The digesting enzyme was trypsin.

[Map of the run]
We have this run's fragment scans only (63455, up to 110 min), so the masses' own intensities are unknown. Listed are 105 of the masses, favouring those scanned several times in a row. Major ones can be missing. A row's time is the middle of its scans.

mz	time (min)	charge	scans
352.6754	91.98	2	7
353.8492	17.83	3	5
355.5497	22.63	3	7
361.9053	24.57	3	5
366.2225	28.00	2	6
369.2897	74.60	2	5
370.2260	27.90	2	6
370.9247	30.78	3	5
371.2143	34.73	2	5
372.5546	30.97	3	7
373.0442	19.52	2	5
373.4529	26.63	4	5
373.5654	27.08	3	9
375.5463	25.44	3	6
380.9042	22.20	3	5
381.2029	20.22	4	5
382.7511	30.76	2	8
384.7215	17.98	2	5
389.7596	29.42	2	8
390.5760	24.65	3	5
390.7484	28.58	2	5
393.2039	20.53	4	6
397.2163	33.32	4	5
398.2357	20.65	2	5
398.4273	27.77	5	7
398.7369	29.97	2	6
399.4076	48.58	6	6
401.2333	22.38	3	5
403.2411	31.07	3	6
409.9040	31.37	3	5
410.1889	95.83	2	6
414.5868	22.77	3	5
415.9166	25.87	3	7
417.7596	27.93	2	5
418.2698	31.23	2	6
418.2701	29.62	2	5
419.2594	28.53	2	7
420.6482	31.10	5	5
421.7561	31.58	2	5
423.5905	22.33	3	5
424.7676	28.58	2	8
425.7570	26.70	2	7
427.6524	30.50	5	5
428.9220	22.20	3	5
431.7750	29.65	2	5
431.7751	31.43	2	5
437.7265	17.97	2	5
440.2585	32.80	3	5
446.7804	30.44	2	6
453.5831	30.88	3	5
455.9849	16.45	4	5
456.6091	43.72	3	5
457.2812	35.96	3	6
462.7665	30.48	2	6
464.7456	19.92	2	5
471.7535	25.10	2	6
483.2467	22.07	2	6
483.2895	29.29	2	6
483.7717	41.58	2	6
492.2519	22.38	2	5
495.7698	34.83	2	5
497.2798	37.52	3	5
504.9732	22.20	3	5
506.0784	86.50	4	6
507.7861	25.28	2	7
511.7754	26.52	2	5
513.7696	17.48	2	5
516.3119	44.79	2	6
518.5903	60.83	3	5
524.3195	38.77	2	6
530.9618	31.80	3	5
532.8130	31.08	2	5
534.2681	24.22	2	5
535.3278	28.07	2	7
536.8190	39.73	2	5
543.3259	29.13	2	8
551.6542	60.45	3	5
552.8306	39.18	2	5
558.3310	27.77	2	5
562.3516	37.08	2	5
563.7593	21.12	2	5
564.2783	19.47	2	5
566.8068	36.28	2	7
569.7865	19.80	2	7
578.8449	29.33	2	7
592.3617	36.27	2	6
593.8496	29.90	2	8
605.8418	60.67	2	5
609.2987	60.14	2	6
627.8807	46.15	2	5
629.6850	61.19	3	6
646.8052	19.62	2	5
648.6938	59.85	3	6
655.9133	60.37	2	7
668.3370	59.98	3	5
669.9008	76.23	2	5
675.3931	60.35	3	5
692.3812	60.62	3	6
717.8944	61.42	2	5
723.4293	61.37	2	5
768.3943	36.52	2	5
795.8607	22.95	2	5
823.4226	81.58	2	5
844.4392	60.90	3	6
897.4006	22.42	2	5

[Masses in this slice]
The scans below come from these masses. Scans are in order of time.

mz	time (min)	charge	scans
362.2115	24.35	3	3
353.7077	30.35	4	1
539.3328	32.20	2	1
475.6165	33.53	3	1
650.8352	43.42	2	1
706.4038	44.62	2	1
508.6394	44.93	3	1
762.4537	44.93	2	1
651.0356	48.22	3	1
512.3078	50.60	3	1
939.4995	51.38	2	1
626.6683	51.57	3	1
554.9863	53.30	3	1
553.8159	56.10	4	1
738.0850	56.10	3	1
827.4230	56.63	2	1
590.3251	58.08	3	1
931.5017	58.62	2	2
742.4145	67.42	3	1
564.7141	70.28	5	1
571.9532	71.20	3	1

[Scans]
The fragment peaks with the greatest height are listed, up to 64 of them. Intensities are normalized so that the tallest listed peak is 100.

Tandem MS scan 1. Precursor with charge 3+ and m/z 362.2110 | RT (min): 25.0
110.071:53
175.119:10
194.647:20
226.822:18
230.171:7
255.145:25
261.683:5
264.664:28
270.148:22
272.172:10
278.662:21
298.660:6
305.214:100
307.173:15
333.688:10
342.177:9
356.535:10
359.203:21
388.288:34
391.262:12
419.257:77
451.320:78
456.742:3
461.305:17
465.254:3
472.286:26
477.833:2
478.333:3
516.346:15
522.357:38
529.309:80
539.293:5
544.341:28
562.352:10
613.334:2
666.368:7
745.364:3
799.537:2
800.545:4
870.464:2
Ion assignments: y1 +R = 175.12, y2 +P = 272.17, y3 +S = 359.20, y4 +L = 472.29, y5 +G = 529.31, y6 +H = 666.37, y6++ = 333.69, b1 +[TMTpro]-N = 419.26, b2++ +H = 278.66, b3 +G = 613.33, b3++ = 307.17, y2-NH3 = 255.15, y3-NH3 = 342.18, b2-NH3 = 539.29, b2-NH3++ = 270.15, b3-NH3++ = 298.66, a1 = 391.26, p-NH3+++ = 356.54, immonium H = 110.07, cleaved tag = 305.21
Interpretation: [TMTpro]-NHGLSPR
Reliability: firm, 99%
Alternative assignments: none in contention

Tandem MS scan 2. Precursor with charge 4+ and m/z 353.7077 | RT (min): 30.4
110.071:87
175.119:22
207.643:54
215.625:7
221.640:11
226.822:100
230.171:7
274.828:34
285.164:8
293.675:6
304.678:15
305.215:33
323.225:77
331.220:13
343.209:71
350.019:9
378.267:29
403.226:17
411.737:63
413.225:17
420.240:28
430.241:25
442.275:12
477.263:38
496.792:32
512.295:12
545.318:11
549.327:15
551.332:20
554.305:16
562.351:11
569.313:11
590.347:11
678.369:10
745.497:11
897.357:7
Ion assignments: y1 +R = 175.12, y4 +PAS = 430.24, y4++ = 215.63, y5++ +R = 293.68, y6++ +V = 343.21, y7++ +H = 411.74, y7+++ = 274.83, y9++ +GL = 496.79, b1 +[TMTpro]-N[Deamidated] = 420.24, b2 +G = 477.26, b3 +L = 590.35, y5-NH3 = 569.31, y5-NH3++ = 285.16, y7-NH3++ = 403.23, a3 = 562.35, immonium H = 110.07, cleaved tag = 305.22
Interpretation: [TMTpro]-N[Deamidated]GLHVRPASR
Reliability: firm, 99%
Alternative assignments: none in contention

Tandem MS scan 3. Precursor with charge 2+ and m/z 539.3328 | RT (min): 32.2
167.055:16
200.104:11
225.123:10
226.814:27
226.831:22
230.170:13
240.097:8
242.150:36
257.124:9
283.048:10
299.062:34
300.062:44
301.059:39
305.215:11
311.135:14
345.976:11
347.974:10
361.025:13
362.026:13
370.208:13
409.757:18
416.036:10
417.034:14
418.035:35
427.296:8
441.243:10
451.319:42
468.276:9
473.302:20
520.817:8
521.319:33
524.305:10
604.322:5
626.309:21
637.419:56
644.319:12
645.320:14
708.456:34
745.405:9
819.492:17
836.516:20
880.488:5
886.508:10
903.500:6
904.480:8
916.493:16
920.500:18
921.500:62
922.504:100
Ion assignments: y1 +K[TMTpro] = 451.32, y3 +VS = 637.42, y4 +A = 708.46, y5 +Q = 836.52, b2 +LQ = 242.15, b3 +Q = 370.21, b4 +A = 441.24, y5-NH3 = 819.49, y5-H2O++ = 409.76, b2-NH3 = 225.12, cleaved tag = 305.22
Interpretation: LQQAVSK[TMTpro]
Reliability: good, 90%
Alternative assignments: none in contention

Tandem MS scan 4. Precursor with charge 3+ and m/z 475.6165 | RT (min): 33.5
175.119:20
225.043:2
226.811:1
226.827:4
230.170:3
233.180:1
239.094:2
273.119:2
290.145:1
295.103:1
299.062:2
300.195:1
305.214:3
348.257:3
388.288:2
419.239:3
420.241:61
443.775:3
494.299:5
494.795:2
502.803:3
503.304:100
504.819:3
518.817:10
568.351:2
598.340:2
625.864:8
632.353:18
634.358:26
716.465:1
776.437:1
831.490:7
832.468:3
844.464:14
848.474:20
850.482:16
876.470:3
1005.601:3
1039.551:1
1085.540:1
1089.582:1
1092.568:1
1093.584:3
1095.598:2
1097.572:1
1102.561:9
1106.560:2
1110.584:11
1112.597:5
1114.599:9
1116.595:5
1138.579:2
Ion assignments: y1 +R = 175.12, y2 +D = 290.15, y6 = 1005.60, y6++ = 503.30, b1 +[TMTpro]-D = 420.24, b4++ +PSK[TMTpro] = 518.82, b5++ +V = 568.35, b6++ +D = 625.86, y2-NH3 = 273.12, y6-H2O++ = 494.30, y6-NH3++ = 494.80, PSK[TMTpro]V internal = 716.47, PSK[TMTpro]VD internal = 831.49, cleaved tag = 305.21
Interpretation: [TMTpro]-DPSK[TMTpro]VDR
Reliability: good, 85%
Alternative assignments: none in contention

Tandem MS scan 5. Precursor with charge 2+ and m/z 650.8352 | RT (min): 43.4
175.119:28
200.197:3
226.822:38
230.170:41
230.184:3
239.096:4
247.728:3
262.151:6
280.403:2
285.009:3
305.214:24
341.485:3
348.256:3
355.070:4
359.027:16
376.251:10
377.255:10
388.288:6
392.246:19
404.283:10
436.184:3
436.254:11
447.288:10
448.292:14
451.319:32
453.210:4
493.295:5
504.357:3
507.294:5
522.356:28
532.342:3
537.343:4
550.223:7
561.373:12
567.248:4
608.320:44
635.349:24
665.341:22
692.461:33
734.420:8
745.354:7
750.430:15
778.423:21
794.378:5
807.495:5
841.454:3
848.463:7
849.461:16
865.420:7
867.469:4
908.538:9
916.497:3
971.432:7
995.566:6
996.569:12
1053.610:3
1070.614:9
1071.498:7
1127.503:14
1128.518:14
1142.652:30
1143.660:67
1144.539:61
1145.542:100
Ion assignments: y1 +R = 175.12, y3 +YD = 453.21, y4 +N = 567.25, y6 +QV = 794.38, y7 +A = 865.42, b1 +[TMTpro]-M = 436.25, b2 +A = 507.29, b3 +Q = 635.35, b4 +V = 734.42, b5 +N = 848.46, y3-NH3 = 436.18, y4-NH3 = 550.22, cleaved tag = 305.21
Interpretation: [TMTpro]-MAQVNYDR
Reliability: good, 90%
Alternative assignments: none in contention
Further peaks fit a co-eluting peptide: [TMTpro]-STDGIAK[TMTpro]/2 at m/z 650.39, with y1 = 451.32, b2 = 493.30, y2 = 522.36, b3 = 608.32, b4 = 665.34, y4 = 692.46, b5 = 778.42, y5 = 807.50, b6 = 849.46, y6 = 908.54

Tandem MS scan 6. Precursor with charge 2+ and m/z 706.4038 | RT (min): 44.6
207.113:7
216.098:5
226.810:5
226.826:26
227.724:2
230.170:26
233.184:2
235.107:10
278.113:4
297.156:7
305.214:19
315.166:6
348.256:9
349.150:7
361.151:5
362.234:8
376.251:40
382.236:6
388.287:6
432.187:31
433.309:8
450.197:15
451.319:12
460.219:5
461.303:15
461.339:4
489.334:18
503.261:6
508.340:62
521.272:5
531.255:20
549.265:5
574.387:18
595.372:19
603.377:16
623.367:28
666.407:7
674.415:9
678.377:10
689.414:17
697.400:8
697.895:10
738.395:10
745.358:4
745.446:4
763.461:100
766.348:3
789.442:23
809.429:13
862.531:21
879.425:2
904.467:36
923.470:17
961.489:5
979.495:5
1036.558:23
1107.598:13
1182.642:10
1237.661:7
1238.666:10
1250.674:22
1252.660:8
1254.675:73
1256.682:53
Ion assignments: y1 +K[TMTpro] = 451.32, y2 +G = 508.34, y3 +D = 623.37, y4 +D = 738.40, y5 +A = 809.43, y6 +N = 923.47, y7 +L = 1036.56, b1 +[TMTpro]-A = 376.25, b2 +L = 489.33, b3 +N = 603.38, b4 +A = 674.42, b5 +D = 789.44, b6 +D = 904.47, b7 +G = 961.49, y1-H2O = 433.31, a1 = 348.26, a2 = 461.34, p-H2O++ = 697.40, p-NH3++ = 697.90, cleaved tag = 305.21
Interpretation: [TMTpro]-ALNADDGK[TMTpro]
Reliability: firm, 99%
Alternative assignments: none in contention

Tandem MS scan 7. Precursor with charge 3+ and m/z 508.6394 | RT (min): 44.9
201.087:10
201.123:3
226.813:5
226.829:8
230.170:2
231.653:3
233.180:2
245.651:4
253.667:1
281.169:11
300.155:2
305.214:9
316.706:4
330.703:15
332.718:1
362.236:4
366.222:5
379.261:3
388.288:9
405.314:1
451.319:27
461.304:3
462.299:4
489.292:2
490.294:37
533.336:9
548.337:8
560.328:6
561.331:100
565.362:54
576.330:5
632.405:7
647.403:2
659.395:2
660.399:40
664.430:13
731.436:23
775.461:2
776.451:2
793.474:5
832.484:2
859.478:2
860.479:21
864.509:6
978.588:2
Ion assignments: y1 +K[TMTpro] = 451.32, y2 +N = 565.36, y3 +V = 664.43, y3++ = 332.72, y4 +E = 793.47, y5 +A = 864.51, b1 +[TMTpro]-G = 362.24, b2 +Q = 490.29, b3 +A = 561.33, b4 +V = 660.40, b5 +A = 731.44, b6 +E = 860.48, y2-NH3 = 548.34, y3-NH3 = 647.40, y4-H2O = 775.46, y4-NH3 = 776.45, a2 = 462.30, a3 = 533.34, a4 = 632.41, a6 = 832.48, AE internal = 201.09, VAE internal = 300.16, cleaved tag = 305.21
Interpretation: [TMTpro]-GQAVAEVNK[TMTpro]
Reliability: firm, 99%
Alternative assignments: none in contention

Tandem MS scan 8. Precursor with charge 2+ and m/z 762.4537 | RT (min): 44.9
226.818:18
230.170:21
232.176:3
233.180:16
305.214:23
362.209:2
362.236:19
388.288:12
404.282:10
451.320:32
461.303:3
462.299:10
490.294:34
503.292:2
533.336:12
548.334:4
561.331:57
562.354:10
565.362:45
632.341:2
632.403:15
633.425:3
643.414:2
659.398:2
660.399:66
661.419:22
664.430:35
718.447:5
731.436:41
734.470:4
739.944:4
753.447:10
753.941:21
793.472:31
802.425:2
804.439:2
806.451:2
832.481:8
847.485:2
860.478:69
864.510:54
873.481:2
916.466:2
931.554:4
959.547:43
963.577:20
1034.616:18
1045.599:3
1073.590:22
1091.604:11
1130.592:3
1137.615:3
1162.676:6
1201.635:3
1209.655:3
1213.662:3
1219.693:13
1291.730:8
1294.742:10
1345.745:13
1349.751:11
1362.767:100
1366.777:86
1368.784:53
The same neutral mass as scan 7, in a different charge state and at about the same time. Recurring here: that scan's b4, b5, b6, y1, y2, y3, y4 and y5.
Ion assignments: y1 +K[TMTpro] = 451.32, y2 +N = 565.36, y3 +V = 664.43, y4 +E = 793.47, y5 +A = 864.51, y6 +V = 963.58, y7 +A = 1034.62, y8 +Q = 1162.68, b1 +[TMTpro]-G = 362.24, b2 +Q = 490.29, b3 +A = 561.33, b4 +V = 660.40, b5 +A = 731.44, b6 +E = 860.48, b7 +V = 959.55, b8 +N = 1073.59, y2-NH3 = 548.33, y5-NH3 = 847.49, a2 = 462.30, a3 = 533.34, a4 = 632.40, a6 = 832.48, a7 = 931.55, a8 = 1045.60, p-H2O++ = 753.45, p-NH3++ = 753.94, cleaved tag = 305.21
Interpretation: [TMTpro]-GQAVAEVNK[TMTpro]
Reliability: firm, 99%
Alternative assignments: none in contention

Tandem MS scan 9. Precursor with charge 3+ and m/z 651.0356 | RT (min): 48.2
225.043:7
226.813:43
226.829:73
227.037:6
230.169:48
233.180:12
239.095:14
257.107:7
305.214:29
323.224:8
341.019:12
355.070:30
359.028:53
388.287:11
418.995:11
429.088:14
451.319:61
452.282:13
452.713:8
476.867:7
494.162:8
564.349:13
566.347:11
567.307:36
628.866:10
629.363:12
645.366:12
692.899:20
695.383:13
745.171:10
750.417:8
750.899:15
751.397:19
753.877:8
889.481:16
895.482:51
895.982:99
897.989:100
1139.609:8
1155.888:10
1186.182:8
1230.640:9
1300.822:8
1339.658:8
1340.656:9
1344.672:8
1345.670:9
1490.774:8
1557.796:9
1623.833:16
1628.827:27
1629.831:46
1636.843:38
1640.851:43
Ion assignments: y1 +K[TMTpro] = 451.32, y2 +D = 566.35, y3 +E = 695.38, y4++ +K[TMTpro] = 564.35, y6++ +QE = 692.90, y7++ +D = 750.42, b1 +[TMTpro]-F = 452.28, b2 +D = 567.31, b5++ +QEK[TMTpro] = 628.87, b7++ +ED = 750.90, p-NH3+++ = 645.37, cleaved tag = 305.21, b5++ 13C = 629.36, b7++ 13C = 751.40
Interpretation: [TMTpro]-FDQEK[TMTpro]EDK[TMTpro]
Reliability: firm, 99%
Alternative assignments: none in contention

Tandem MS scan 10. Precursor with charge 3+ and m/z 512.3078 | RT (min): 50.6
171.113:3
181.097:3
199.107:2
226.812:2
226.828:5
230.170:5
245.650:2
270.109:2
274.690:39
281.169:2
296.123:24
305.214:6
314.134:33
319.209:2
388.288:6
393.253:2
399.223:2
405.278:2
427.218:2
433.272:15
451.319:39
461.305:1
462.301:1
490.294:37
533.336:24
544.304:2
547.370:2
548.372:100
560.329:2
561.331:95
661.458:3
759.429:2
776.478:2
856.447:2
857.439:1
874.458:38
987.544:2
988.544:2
Ion assignments: y1 +K[TMTpro] = 451.32, y2 +P = 548.37, y2++ = 274.69, y3 +L = 661.46, y4 +D = 776.48, b1 +[TMTpro]-Q = 433.27, b2 +G = 490.29, b3 +A = 561.33, b5 +PT = 759.43, b6 +D = 874.46, b7 +L = 987.54, b3-NH3 = 544.30, b6-H2O = 856.45, b6-NH3 = 857.44, a1 = 405.28, a2 = 462.30, a3 = 533.34, PT-CO internal = 171.11, PT-H2O internal = 181.10, PT internal = 199.11, PTD-H2O internal = 296.12, PTD internal = 314.13, PTDL internal = 427.22, cleaved tag = 305.21, b7 13C = 988.54
Interpretation: [TMTpro]-QGAPTDLPK[TMTpro]
Reliability: firm, 99%
Alternative assignments: none in contention

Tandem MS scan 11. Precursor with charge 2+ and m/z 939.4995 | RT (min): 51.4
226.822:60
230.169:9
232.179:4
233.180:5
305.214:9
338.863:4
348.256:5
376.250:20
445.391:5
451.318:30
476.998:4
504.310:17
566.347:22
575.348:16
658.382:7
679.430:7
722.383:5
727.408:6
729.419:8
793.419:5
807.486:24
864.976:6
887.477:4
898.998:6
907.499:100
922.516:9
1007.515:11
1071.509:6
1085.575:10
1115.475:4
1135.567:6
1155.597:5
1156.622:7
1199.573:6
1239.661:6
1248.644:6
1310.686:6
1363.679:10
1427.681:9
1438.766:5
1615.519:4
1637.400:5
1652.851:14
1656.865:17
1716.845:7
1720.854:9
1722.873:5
Ion assignments: y1 +K[TMTpro] = 451.32, y2 +D = 566.35, y3 +I = 679.43, y4 +Q = 807.49, y5 +D = 922.52, y6 +Y = 1085.58, y7 +A = 1156.62, b1 +[TMTpro]-A = 376.25, b2 +Q = 504.31, b3 +A = 575.35, b4 +M[Oxidation] = 722.38, b5 +A = 793.42, b7 +YD = 1071.51, b8 +Q = 1199.57, b10 +ID = 1427.68, y8-CH4SO = 1239.66, y9-CH4SO = 1310.69, b4-CH4SO = 658.38, b5-CH4SO = 729.42, b7-CH4SO = 1007.52, b8-CH4SO = 1135.57, b10-CH4SO = 1363.68, a1 = 348.26, p-CH4SO++ = 907.50, cleaved tag = 305.21
Interpretation: [TMTpro]-AQAM[Oxidation]AYDQIDK[TMTpro]
Reliability: firm, 98%
Alternative assignments: none in contention

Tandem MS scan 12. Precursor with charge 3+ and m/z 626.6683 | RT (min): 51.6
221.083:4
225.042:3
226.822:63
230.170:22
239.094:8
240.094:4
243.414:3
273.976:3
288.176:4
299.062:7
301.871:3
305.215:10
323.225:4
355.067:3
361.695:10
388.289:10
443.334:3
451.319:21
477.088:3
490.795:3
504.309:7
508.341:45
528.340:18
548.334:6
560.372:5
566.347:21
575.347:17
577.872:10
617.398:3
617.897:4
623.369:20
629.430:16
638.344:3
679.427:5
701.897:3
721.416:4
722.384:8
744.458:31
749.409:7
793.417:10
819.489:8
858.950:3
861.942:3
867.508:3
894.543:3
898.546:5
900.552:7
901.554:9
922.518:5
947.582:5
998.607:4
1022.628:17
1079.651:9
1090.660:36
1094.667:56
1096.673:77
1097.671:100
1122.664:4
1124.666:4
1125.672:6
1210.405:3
Same neutral mass as scan 11, in a different charge state and at about the same time. The peaks in common include that scan's b2, b3, b4, b5, y1, y2, y3 and y5.
Ion assignments: y1 +K[TMTpro] = 451.32, y2 +D = 566.35, y3 +I = 679.43, y5 +DQ = 922.52, b2 +[TMTpro]-AQ = 504.31, b3 +A = 575.35, b4 +M[Oxidation] = 722.38, b5 +A = 793.42, y2-H2O = 548.33, cleaved tag = 305.22
Interpretation: [TMTpro]-AQAM[Oxidation]AYDQIDK[TMTpro]
Reliability: good, 90%
Alternative assignments: none in contention

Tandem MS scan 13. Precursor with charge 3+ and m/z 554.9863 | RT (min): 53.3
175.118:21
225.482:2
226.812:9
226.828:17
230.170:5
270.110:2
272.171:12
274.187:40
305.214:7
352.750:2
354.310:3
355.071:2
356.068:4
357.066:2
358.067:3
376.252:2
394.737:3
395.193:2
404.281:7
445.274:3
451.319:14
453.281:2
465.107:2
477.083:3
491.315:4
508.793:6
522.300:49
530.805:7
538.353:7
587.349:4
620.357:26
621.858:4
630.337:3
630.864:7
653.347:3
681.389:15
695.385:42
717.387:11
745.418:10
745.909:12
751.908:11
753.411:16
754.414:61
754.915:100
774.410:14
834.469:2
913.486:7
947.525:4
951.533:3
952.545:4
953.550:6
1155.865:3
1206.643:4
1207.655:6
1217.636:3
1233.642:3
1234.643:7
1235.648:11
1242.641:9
Ion assignments: y1 +R = 175.12, y2 +V = 274.19, y6 = 717.39, y7 +G = 774.41, y9++ +LR = 522.30, y11++ +SE = 630.34, b1 +[TMTpro]-V = 404.28, b2 +S = 491.32, b3 +E = 620.36, b5++ +LR = 445.27, b7++ +GN = 530.81, b8++ +L = 587.35, b9++ +S = 630.86, b10++ +E = 695.39, y8-NH3 = 913.49, y11-NH3 = 1242.64, b9-H2O++ = 621.86, cleaved tag = 305.21
Interpretation: [TMTpro]-VSELRGNLSEVR
Reliability: firm, 99%
Alternative assignments: none in contention

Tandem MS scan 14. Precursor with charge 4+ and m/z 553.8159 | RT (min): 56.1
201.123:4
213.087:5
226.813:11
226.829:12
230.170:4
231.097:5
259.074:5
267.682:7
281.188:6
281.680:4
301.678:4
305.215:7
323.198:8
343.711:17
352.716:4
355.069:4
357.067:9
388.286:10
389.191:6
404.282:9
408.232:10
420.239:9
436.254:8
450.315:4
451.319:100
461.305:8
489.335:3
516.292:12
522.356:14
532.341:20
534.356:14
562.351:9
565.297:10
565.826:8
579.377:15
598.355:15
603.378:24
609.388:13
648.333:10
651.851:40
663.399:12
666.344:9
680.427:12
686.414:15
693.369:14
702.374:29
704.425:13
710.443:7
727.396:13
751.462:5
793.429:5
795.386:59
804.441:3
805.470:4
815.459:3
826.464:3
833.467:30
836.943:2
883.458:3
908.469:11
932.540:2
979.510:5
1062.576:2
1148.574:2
Ion assignments: y1 +K[TMTpro] = 451.32, y2 +A = 522.36, y3 +S = 609.39, b1 +[TMTpro]-D = 420.24, b6++ = 516.29, b7++ +V = 565.83, b9++ +GD = 651.85, b10++ +T = 702.37, b10-H2O++ = 693.37, b12-H2O++ = 793.43, b13-H2O++ = 836.94, cleaved tag = 305.22
Interpretation: [TMTpro]-DIRDVQVGDTVTSAK[TMTpro]
Reliability: firm, 99%
Alternative assignments: none in contention
Further peaks fit a co-eluting peptide: [TMTpro]-VGAATEVEM[Oxidation]K[TMTpro]/3 at m/z 553.65, with b2 = 461.31, b3 = 532.34, y2 = 598.36, b4 = 603.38, b5 = 704.43, y3 = 727.40, y4 = 826.46, b6 = 833.47, b7 = 932.54

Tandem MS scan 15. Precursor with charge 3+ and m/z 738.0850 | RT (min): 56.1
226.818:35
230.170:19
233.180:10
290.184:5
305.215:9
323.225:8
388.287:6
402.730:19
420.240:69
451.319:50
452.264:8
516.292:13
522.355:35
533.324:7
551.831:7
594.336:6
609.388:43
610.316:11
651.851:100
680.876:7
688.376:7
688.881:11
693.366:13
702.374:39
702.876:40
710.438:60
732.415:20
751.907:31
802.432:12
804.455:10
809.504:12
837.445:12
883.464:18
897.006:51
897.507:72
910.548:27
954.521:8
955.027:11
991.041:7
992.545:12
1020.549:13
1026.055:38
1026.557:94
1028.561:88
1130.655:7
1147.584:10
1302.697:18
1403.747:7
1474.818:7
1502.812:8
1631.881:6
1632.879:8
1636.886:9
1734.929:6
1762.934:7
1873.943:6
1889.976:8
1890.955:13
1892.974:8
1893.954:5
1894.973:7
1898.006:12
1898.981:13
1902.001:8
Same neutral mass as scan 14, at another charge and at about the same time. Shared peaks include that scan's b1, b6++, b9++, b10++, y1, y2 and y3.
Ion assignments: y1 +K[TMTpro] = 451.32, y2 +A = 522.36, y3 +S = 609.39, y4 +T = 710.44, y5 +V = 809.50, y6 +T = 910.55, y14++ = 897.01, b1 +[TMTpro]-D = 420.24, b2 +I = 533.32, b4 +RD = 804.46, b4++ = 402.73, b5++ +V = 452.26, b6++ +Q = 516.29, b7 +V = 1130.66, b8++ +G = 594.34, b9 +D = 1302.70, b9++ = 651.85, b10 +T = 1403.75, b10++ = 702.37, b11 +V = 1502.81, b11++ = 751.91, b12++ +T = 802.43, b10-H2O++ = 693.37, a11 = 1474.82, p-NH3+++ = 732.42, cleaved tag = 305.22, b10++ 13C = 702.88, y14++ 13C = 897.51
Interpretation: [TMTpro]-DIRDVQVGDTVTSAK[TMTpro]
Reliability: firm, 99%
Alternative assignments: none in contention

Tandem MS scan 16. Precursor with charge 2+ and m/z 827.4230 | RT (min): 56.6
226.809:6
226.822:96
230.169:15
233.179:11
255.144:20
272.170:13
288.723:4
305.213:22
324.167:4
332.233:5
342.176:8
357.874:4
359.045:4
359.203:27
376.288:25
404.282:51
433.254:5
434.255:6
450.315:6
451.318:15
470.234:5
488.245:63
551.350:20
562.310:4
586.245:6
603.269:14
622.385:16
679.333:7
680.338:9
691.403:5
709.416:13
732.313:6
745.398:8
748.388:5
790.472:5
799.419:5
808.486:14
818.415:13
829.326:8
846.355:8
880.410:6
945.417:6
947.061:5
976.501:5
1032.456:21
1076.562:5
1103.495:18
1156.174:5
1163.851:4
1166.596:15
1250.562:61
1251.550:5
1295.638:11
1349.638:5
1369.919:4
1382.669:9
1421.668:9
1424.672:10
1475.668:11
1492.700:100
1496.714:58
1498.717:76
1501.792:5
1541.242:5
Ion assignments: y2 +PR = 272.17, y3 +S = 359.20, y4 +E = 488.25, y5 +D = 603.27, y6 +E = 732.31, y7 +N = 846.36, y8 +V = 945.42, y9 +S = 1032.46, y10 +A = 1103.50, y11 +F = 1250.56, b1 +[TMTpro]-V = 404.28, b2 +F = 551.35, b3 +A = 622.39, b4 +S = 709.42, b5 +V = 808.49, b8 +NED = 1166.60, b9 +E = 1295.64, b10 +S = 1382.67, y2-NH3 = 255.14, y3-NH3 = 342.18, y4-H2O = 470.23, y5-NH3 = 586.25, y7-NH3 = 829.33, b4-H2O = 691.40, b5-H2O = 790.47, a1 = 376.29, p-H2O++ = 818.42, cleaved tag = 305.21
Interpretation: [TMTpro]-VFASVNEDESPR
Reliability: firm, 99%
Alternative assignments: none in contention

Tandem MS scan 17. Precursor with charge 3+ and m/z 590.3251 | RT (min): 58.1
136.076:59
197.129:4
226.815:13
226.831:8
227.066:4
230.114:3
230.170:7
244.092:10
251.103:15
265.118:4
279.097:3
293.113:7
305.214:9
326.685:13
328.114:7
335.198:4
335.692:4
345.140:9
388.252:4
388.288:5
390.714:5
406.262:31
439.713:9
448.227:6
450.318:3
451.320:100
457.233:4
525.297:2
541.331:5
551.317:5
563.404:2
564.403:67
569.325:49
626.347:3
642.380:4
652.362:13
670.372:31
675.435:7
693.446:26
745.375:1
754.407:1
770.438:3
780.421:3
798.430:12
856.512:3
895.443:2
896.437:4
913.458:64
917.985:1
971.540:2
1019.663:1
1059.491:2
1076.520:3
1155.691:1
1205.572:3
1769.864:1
Ion assignments: y1 +K[TMTpro] = 451.32, y2 +L = 564.40, y3 +E = 693.45, y4 +Y = 856.51, y5 +D = 971.54, b1 +[TMTpro]-T = 406.26, b2 +Y = 569.33, b3 +T = 670.37, b4 +Q = 798.43, b5 +D = 913.46, b6 +Y = 1076.52, b7 +E = 1205.57, y3-H2O = 675.44, b2-H2O = 551.32, b3-H2O = 652.36, b4-H2O = 780.42, b5-H2O = 895.44, b5-NH3 = 896.44, b6-NH3 = 1059.49, a2 = 541.33, a3 = 642.38, a4 = 770.44, TQ internal = 230.11, QD internal = 244.09, DY-CO internal = 251.10, YT internal = 265.12, DY internal = 279.10, YE internal = 293.11, TQD internal = 345.14, immonium Y = 136.08, cleaved tag = 305.21
Interpretation: [TMTpro]-TYTQDYELK[TMTpro]
Reliability: firm, 99%
Alternative assignments: none in contention

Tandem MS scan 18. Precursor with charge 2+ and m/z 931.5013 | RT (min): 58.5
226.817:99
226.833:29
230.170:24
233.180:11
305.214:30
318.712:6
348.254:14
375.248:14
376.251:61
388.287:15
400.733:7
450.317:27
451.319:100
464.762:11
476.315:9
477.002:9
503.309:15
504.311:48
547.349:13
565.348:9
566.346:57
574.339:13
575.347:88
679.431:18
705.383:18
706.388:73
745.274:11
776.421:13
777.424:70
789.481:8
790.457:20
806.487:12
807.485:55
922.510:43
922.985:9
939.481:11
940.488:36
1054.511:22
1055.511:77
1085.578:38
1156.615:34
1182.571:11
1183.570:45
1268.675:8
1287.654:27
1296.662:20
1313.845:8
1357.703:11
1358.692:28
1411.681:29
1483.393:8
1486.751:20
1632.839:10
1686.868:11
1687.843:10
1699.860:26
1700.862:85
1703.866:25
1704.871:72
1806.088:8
Compared with scan 12, the neutral mass is about 16.00 Da lighter. The peaks in common include that scan's b2, b3, y1, y2, y3 and y5. Moved by the same mass: scan 12's b4 to 706.39, b5 to 777.42.
Ion assignments: y1 +K[TMTpro] = 451.32, y2 +D = 566.35, y3 +I = 679.43, y4 +Q = 807.49, y5 +D = 922.51, y6 +Y = 1085.58, y7 +A = 1156.62, y8 +M = 1287.65, y9 +A = 1358.69, y10 +Q = 1486.75, b1 +[TMTpro]-A = 376.25, b2 +Q = 504.31, b3 +A = 575.35, b4 +M = 706.39, b5 +A = 777.42, b6 +Y = 940.49, b7 +D = 1055.51, b8 +Q = 1183.57, b9 +I = 1296.66, b10 +D = 1411.68, y4-H2O = 789.48, y4-NH3 = 790.46, a1 = 348.25, a2 = 476.32, a3 = 547.35, p-NH3++ = 922.99, cleaved tag = 305.21
Interpretation: [TMTpro]-AQAMAYDQIDK[TMTpro]
Reliability: firm, 99%
Alternative assignments: none in contention

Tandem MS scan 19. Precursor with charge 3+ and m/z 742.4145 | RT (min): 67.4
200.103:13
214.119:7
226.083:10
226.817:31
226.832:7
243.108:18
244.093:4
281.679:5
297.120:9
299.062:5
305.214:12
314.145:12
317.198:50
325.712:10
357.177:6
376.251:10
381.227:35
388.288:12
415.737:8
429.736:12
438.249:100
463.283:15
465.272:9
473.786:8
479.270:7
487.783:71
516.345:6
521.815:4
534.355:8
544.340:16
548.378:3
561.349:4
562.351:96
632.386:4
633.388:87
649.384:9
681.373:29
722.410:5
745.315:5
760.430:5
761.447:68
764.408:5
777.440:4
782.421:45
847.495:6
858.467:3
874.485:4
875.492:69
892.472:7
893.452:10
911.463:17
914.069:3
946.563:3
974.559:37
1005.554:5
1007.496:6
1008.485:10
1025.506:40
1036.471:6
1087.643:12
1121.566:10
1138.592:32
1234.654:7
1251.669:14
Ion assignments: y3 +K[TMTpro]DD = 681.37, y4 +T = 782.42, y5 +E = 911.46, y6 +N = 1025.51, y7 +L = 1138.59, y8 +I = 1251.67, b1 +[TMTpro]-A = 376.25, b2 +S = 463.28, b3 +V = 562.35, b4 +A = 633.39, b5 +Q = 761.45, b6 +N = 875.49, b7 +V = 974.56, b8 +I = 1087.64, y4-H2O = 764.41, y5-H2O = 893.45, y6-H2O = 1007.50, y6-NH3 = 1008.49, y7-NH3 = 1121.57, y8-NH3 = 1234.65, b3-H2O = 544.34, b6-NH3 = 858.47, a3 = 534.36, a6 = 847.50, a7 = 946.56, AQ internal = 200.10, NV internal = 214.12, NE-H2O internal = 226.08, QN internal = 243.11, NE internal = 244.09, AQN internal = 314.15, LNE internal = 357.18, TK[TMTpro]D internal = 649.38, NETK[TMTpro] internal = 777.44, cleaved tag = 305.21
Interpretation: [TMTpro]-ASVAQNVILNETK[TMTpro]DD
Reliability: firm, 99%
Alternative assignments: none in contention

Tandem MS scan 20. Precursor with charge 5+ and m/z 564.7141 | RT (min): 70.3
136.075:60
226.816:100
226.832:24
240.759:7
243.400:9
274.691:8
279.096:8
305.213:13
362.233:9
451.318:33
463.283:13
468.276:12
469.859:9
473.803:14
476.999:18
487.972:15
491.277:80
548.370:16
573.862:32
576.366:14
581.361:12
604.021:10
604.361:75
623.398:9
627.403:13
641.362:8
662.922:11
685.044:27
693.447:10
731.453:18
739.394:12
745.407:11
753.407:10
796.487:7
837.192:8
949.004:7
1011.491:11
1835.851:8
Ion assignments: y1 +K[TMTpro] = 451.32, y3 +LE = 693.45, y5++ +QK[TMTpro] = 627.40, y6++ +A = 662.92, y7++ +H = 731.45, y7+++ = 487.97, y12+++ = 685.04, y13+++ +Y = 739.39, b1 +[TMTpro]-G = 362.23, b2 +E = 491.28, b3 +I = 604.36, b6 +YDE = 1011.49, a2 = 463.28, a3 = 576.37, YD internal = 279.10, immonium Y = 136.08, cleaved tag = 305.21
Interpretation: [TMTpro]-GEIYDEAFEHAQK[TMTpro]LEK[TMTpro]
Reliability: firm, 99%
Alternative assignments: none in contention

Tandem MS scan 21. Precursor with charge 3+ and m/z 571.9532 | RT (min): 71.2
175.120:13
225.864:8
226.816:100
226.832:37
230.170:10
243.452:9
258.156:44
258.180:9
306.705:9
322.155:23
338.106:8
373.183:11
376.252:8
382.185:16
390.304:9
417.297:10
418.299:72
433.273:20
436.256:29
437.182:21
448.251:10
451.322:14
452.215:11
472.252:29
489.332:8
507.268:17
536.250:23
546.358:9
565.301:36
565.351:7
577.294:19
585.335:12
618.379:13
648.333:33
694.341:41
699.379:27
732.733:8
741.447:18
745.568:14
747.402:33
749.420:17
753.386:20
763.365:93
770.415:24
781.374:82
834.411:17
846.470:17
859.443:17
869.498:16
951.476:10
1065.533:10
Ion assignments: y1 +R = 175.12, y2 +M[Oxidation] = 322.16, y3 +D = 437.18, y4 +V = 536.25, y7 +ANL = 834.41, b1 +[TMTpro]-M = 436.26, b2 +E = 565.30, b3 +Q[Deamidated] = 694.34, b4 +S = 781.37, b6 +VA = 951.48, b7 +N = 1065.53, y2-CH4SO = 258.16, y4-CH4SO = 472.25, y5-CH4SO = 585.34, y6-CH4SO = 699.38, y6-H2O++ = 373.18, y7-CH4SO = 770.42
Interpretation: [TMTpro]-MEQ[Deamidated]SVANLVDM[Oxidation]R
Reliability: firm, 99%
Alternative assignments: none in contention

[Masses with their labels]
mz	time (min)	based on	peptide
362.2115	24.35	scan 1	[TMTpro]-NHGLSPR
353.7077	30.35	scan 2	[TMTpro]-N[Deamidated]GLHVRPASR
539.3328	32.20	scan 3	LQQAVSK[TMTpro]
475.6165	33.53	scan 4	[TMTpro]-DPSK[TMTpro]VDR
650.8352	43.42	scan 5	[TMTpro]-MAQVNYDR
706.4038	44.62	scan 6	[TMTpro]-ALNADDGK[TMTpro]
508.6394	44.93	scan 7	[TMTpro]-GQAVAEVNK[TMTpro]
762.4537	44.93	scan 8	[TMTpro]-GQAVAEVNK[TMTpro]
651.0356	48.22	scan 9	[TMTpro]-FDQEK[TMTpro]EDK[TMTpro]
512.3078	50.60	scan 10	[TMTpro]-QGAPTDLPK[TMTpro]
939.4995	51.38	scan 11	[TMTpro]-AQAM[Oxidation]AYDQIDK[TMTpro]
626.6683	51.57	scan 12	[TMTpro]-AQAM[Oxidation]AYDQIDK[TMTpro]
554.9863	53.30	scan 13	[TMTpro]-VSELRGNLSEVR
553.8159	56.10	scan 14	[TMTpro]-DIRDVQVGDTVTSAK[TMTpro]
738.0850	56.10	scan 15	[TMTpro]-DIRDVQVGDTVTSAK[TMTpro]
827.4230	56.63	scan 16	[TMTpro]-VFASVNEDESPR
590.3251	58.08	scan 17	[TMTpro]-TYTQDYELK[TMTpro]
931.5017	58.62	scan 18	[TMTpro]-AQAMAYDQIDK[TMTpro]
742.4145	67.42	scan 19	[TMTpro]-ASVAQNVILNETK[TMTpro]DD
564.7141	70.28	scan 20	[TMTpro]-GEIYDEAFEHAQK[TMTpro]LEK[TMTpro]
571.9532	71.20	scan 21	[TMTpro]-MEQ[Deamidated]SVANLVDM[Oxidation]R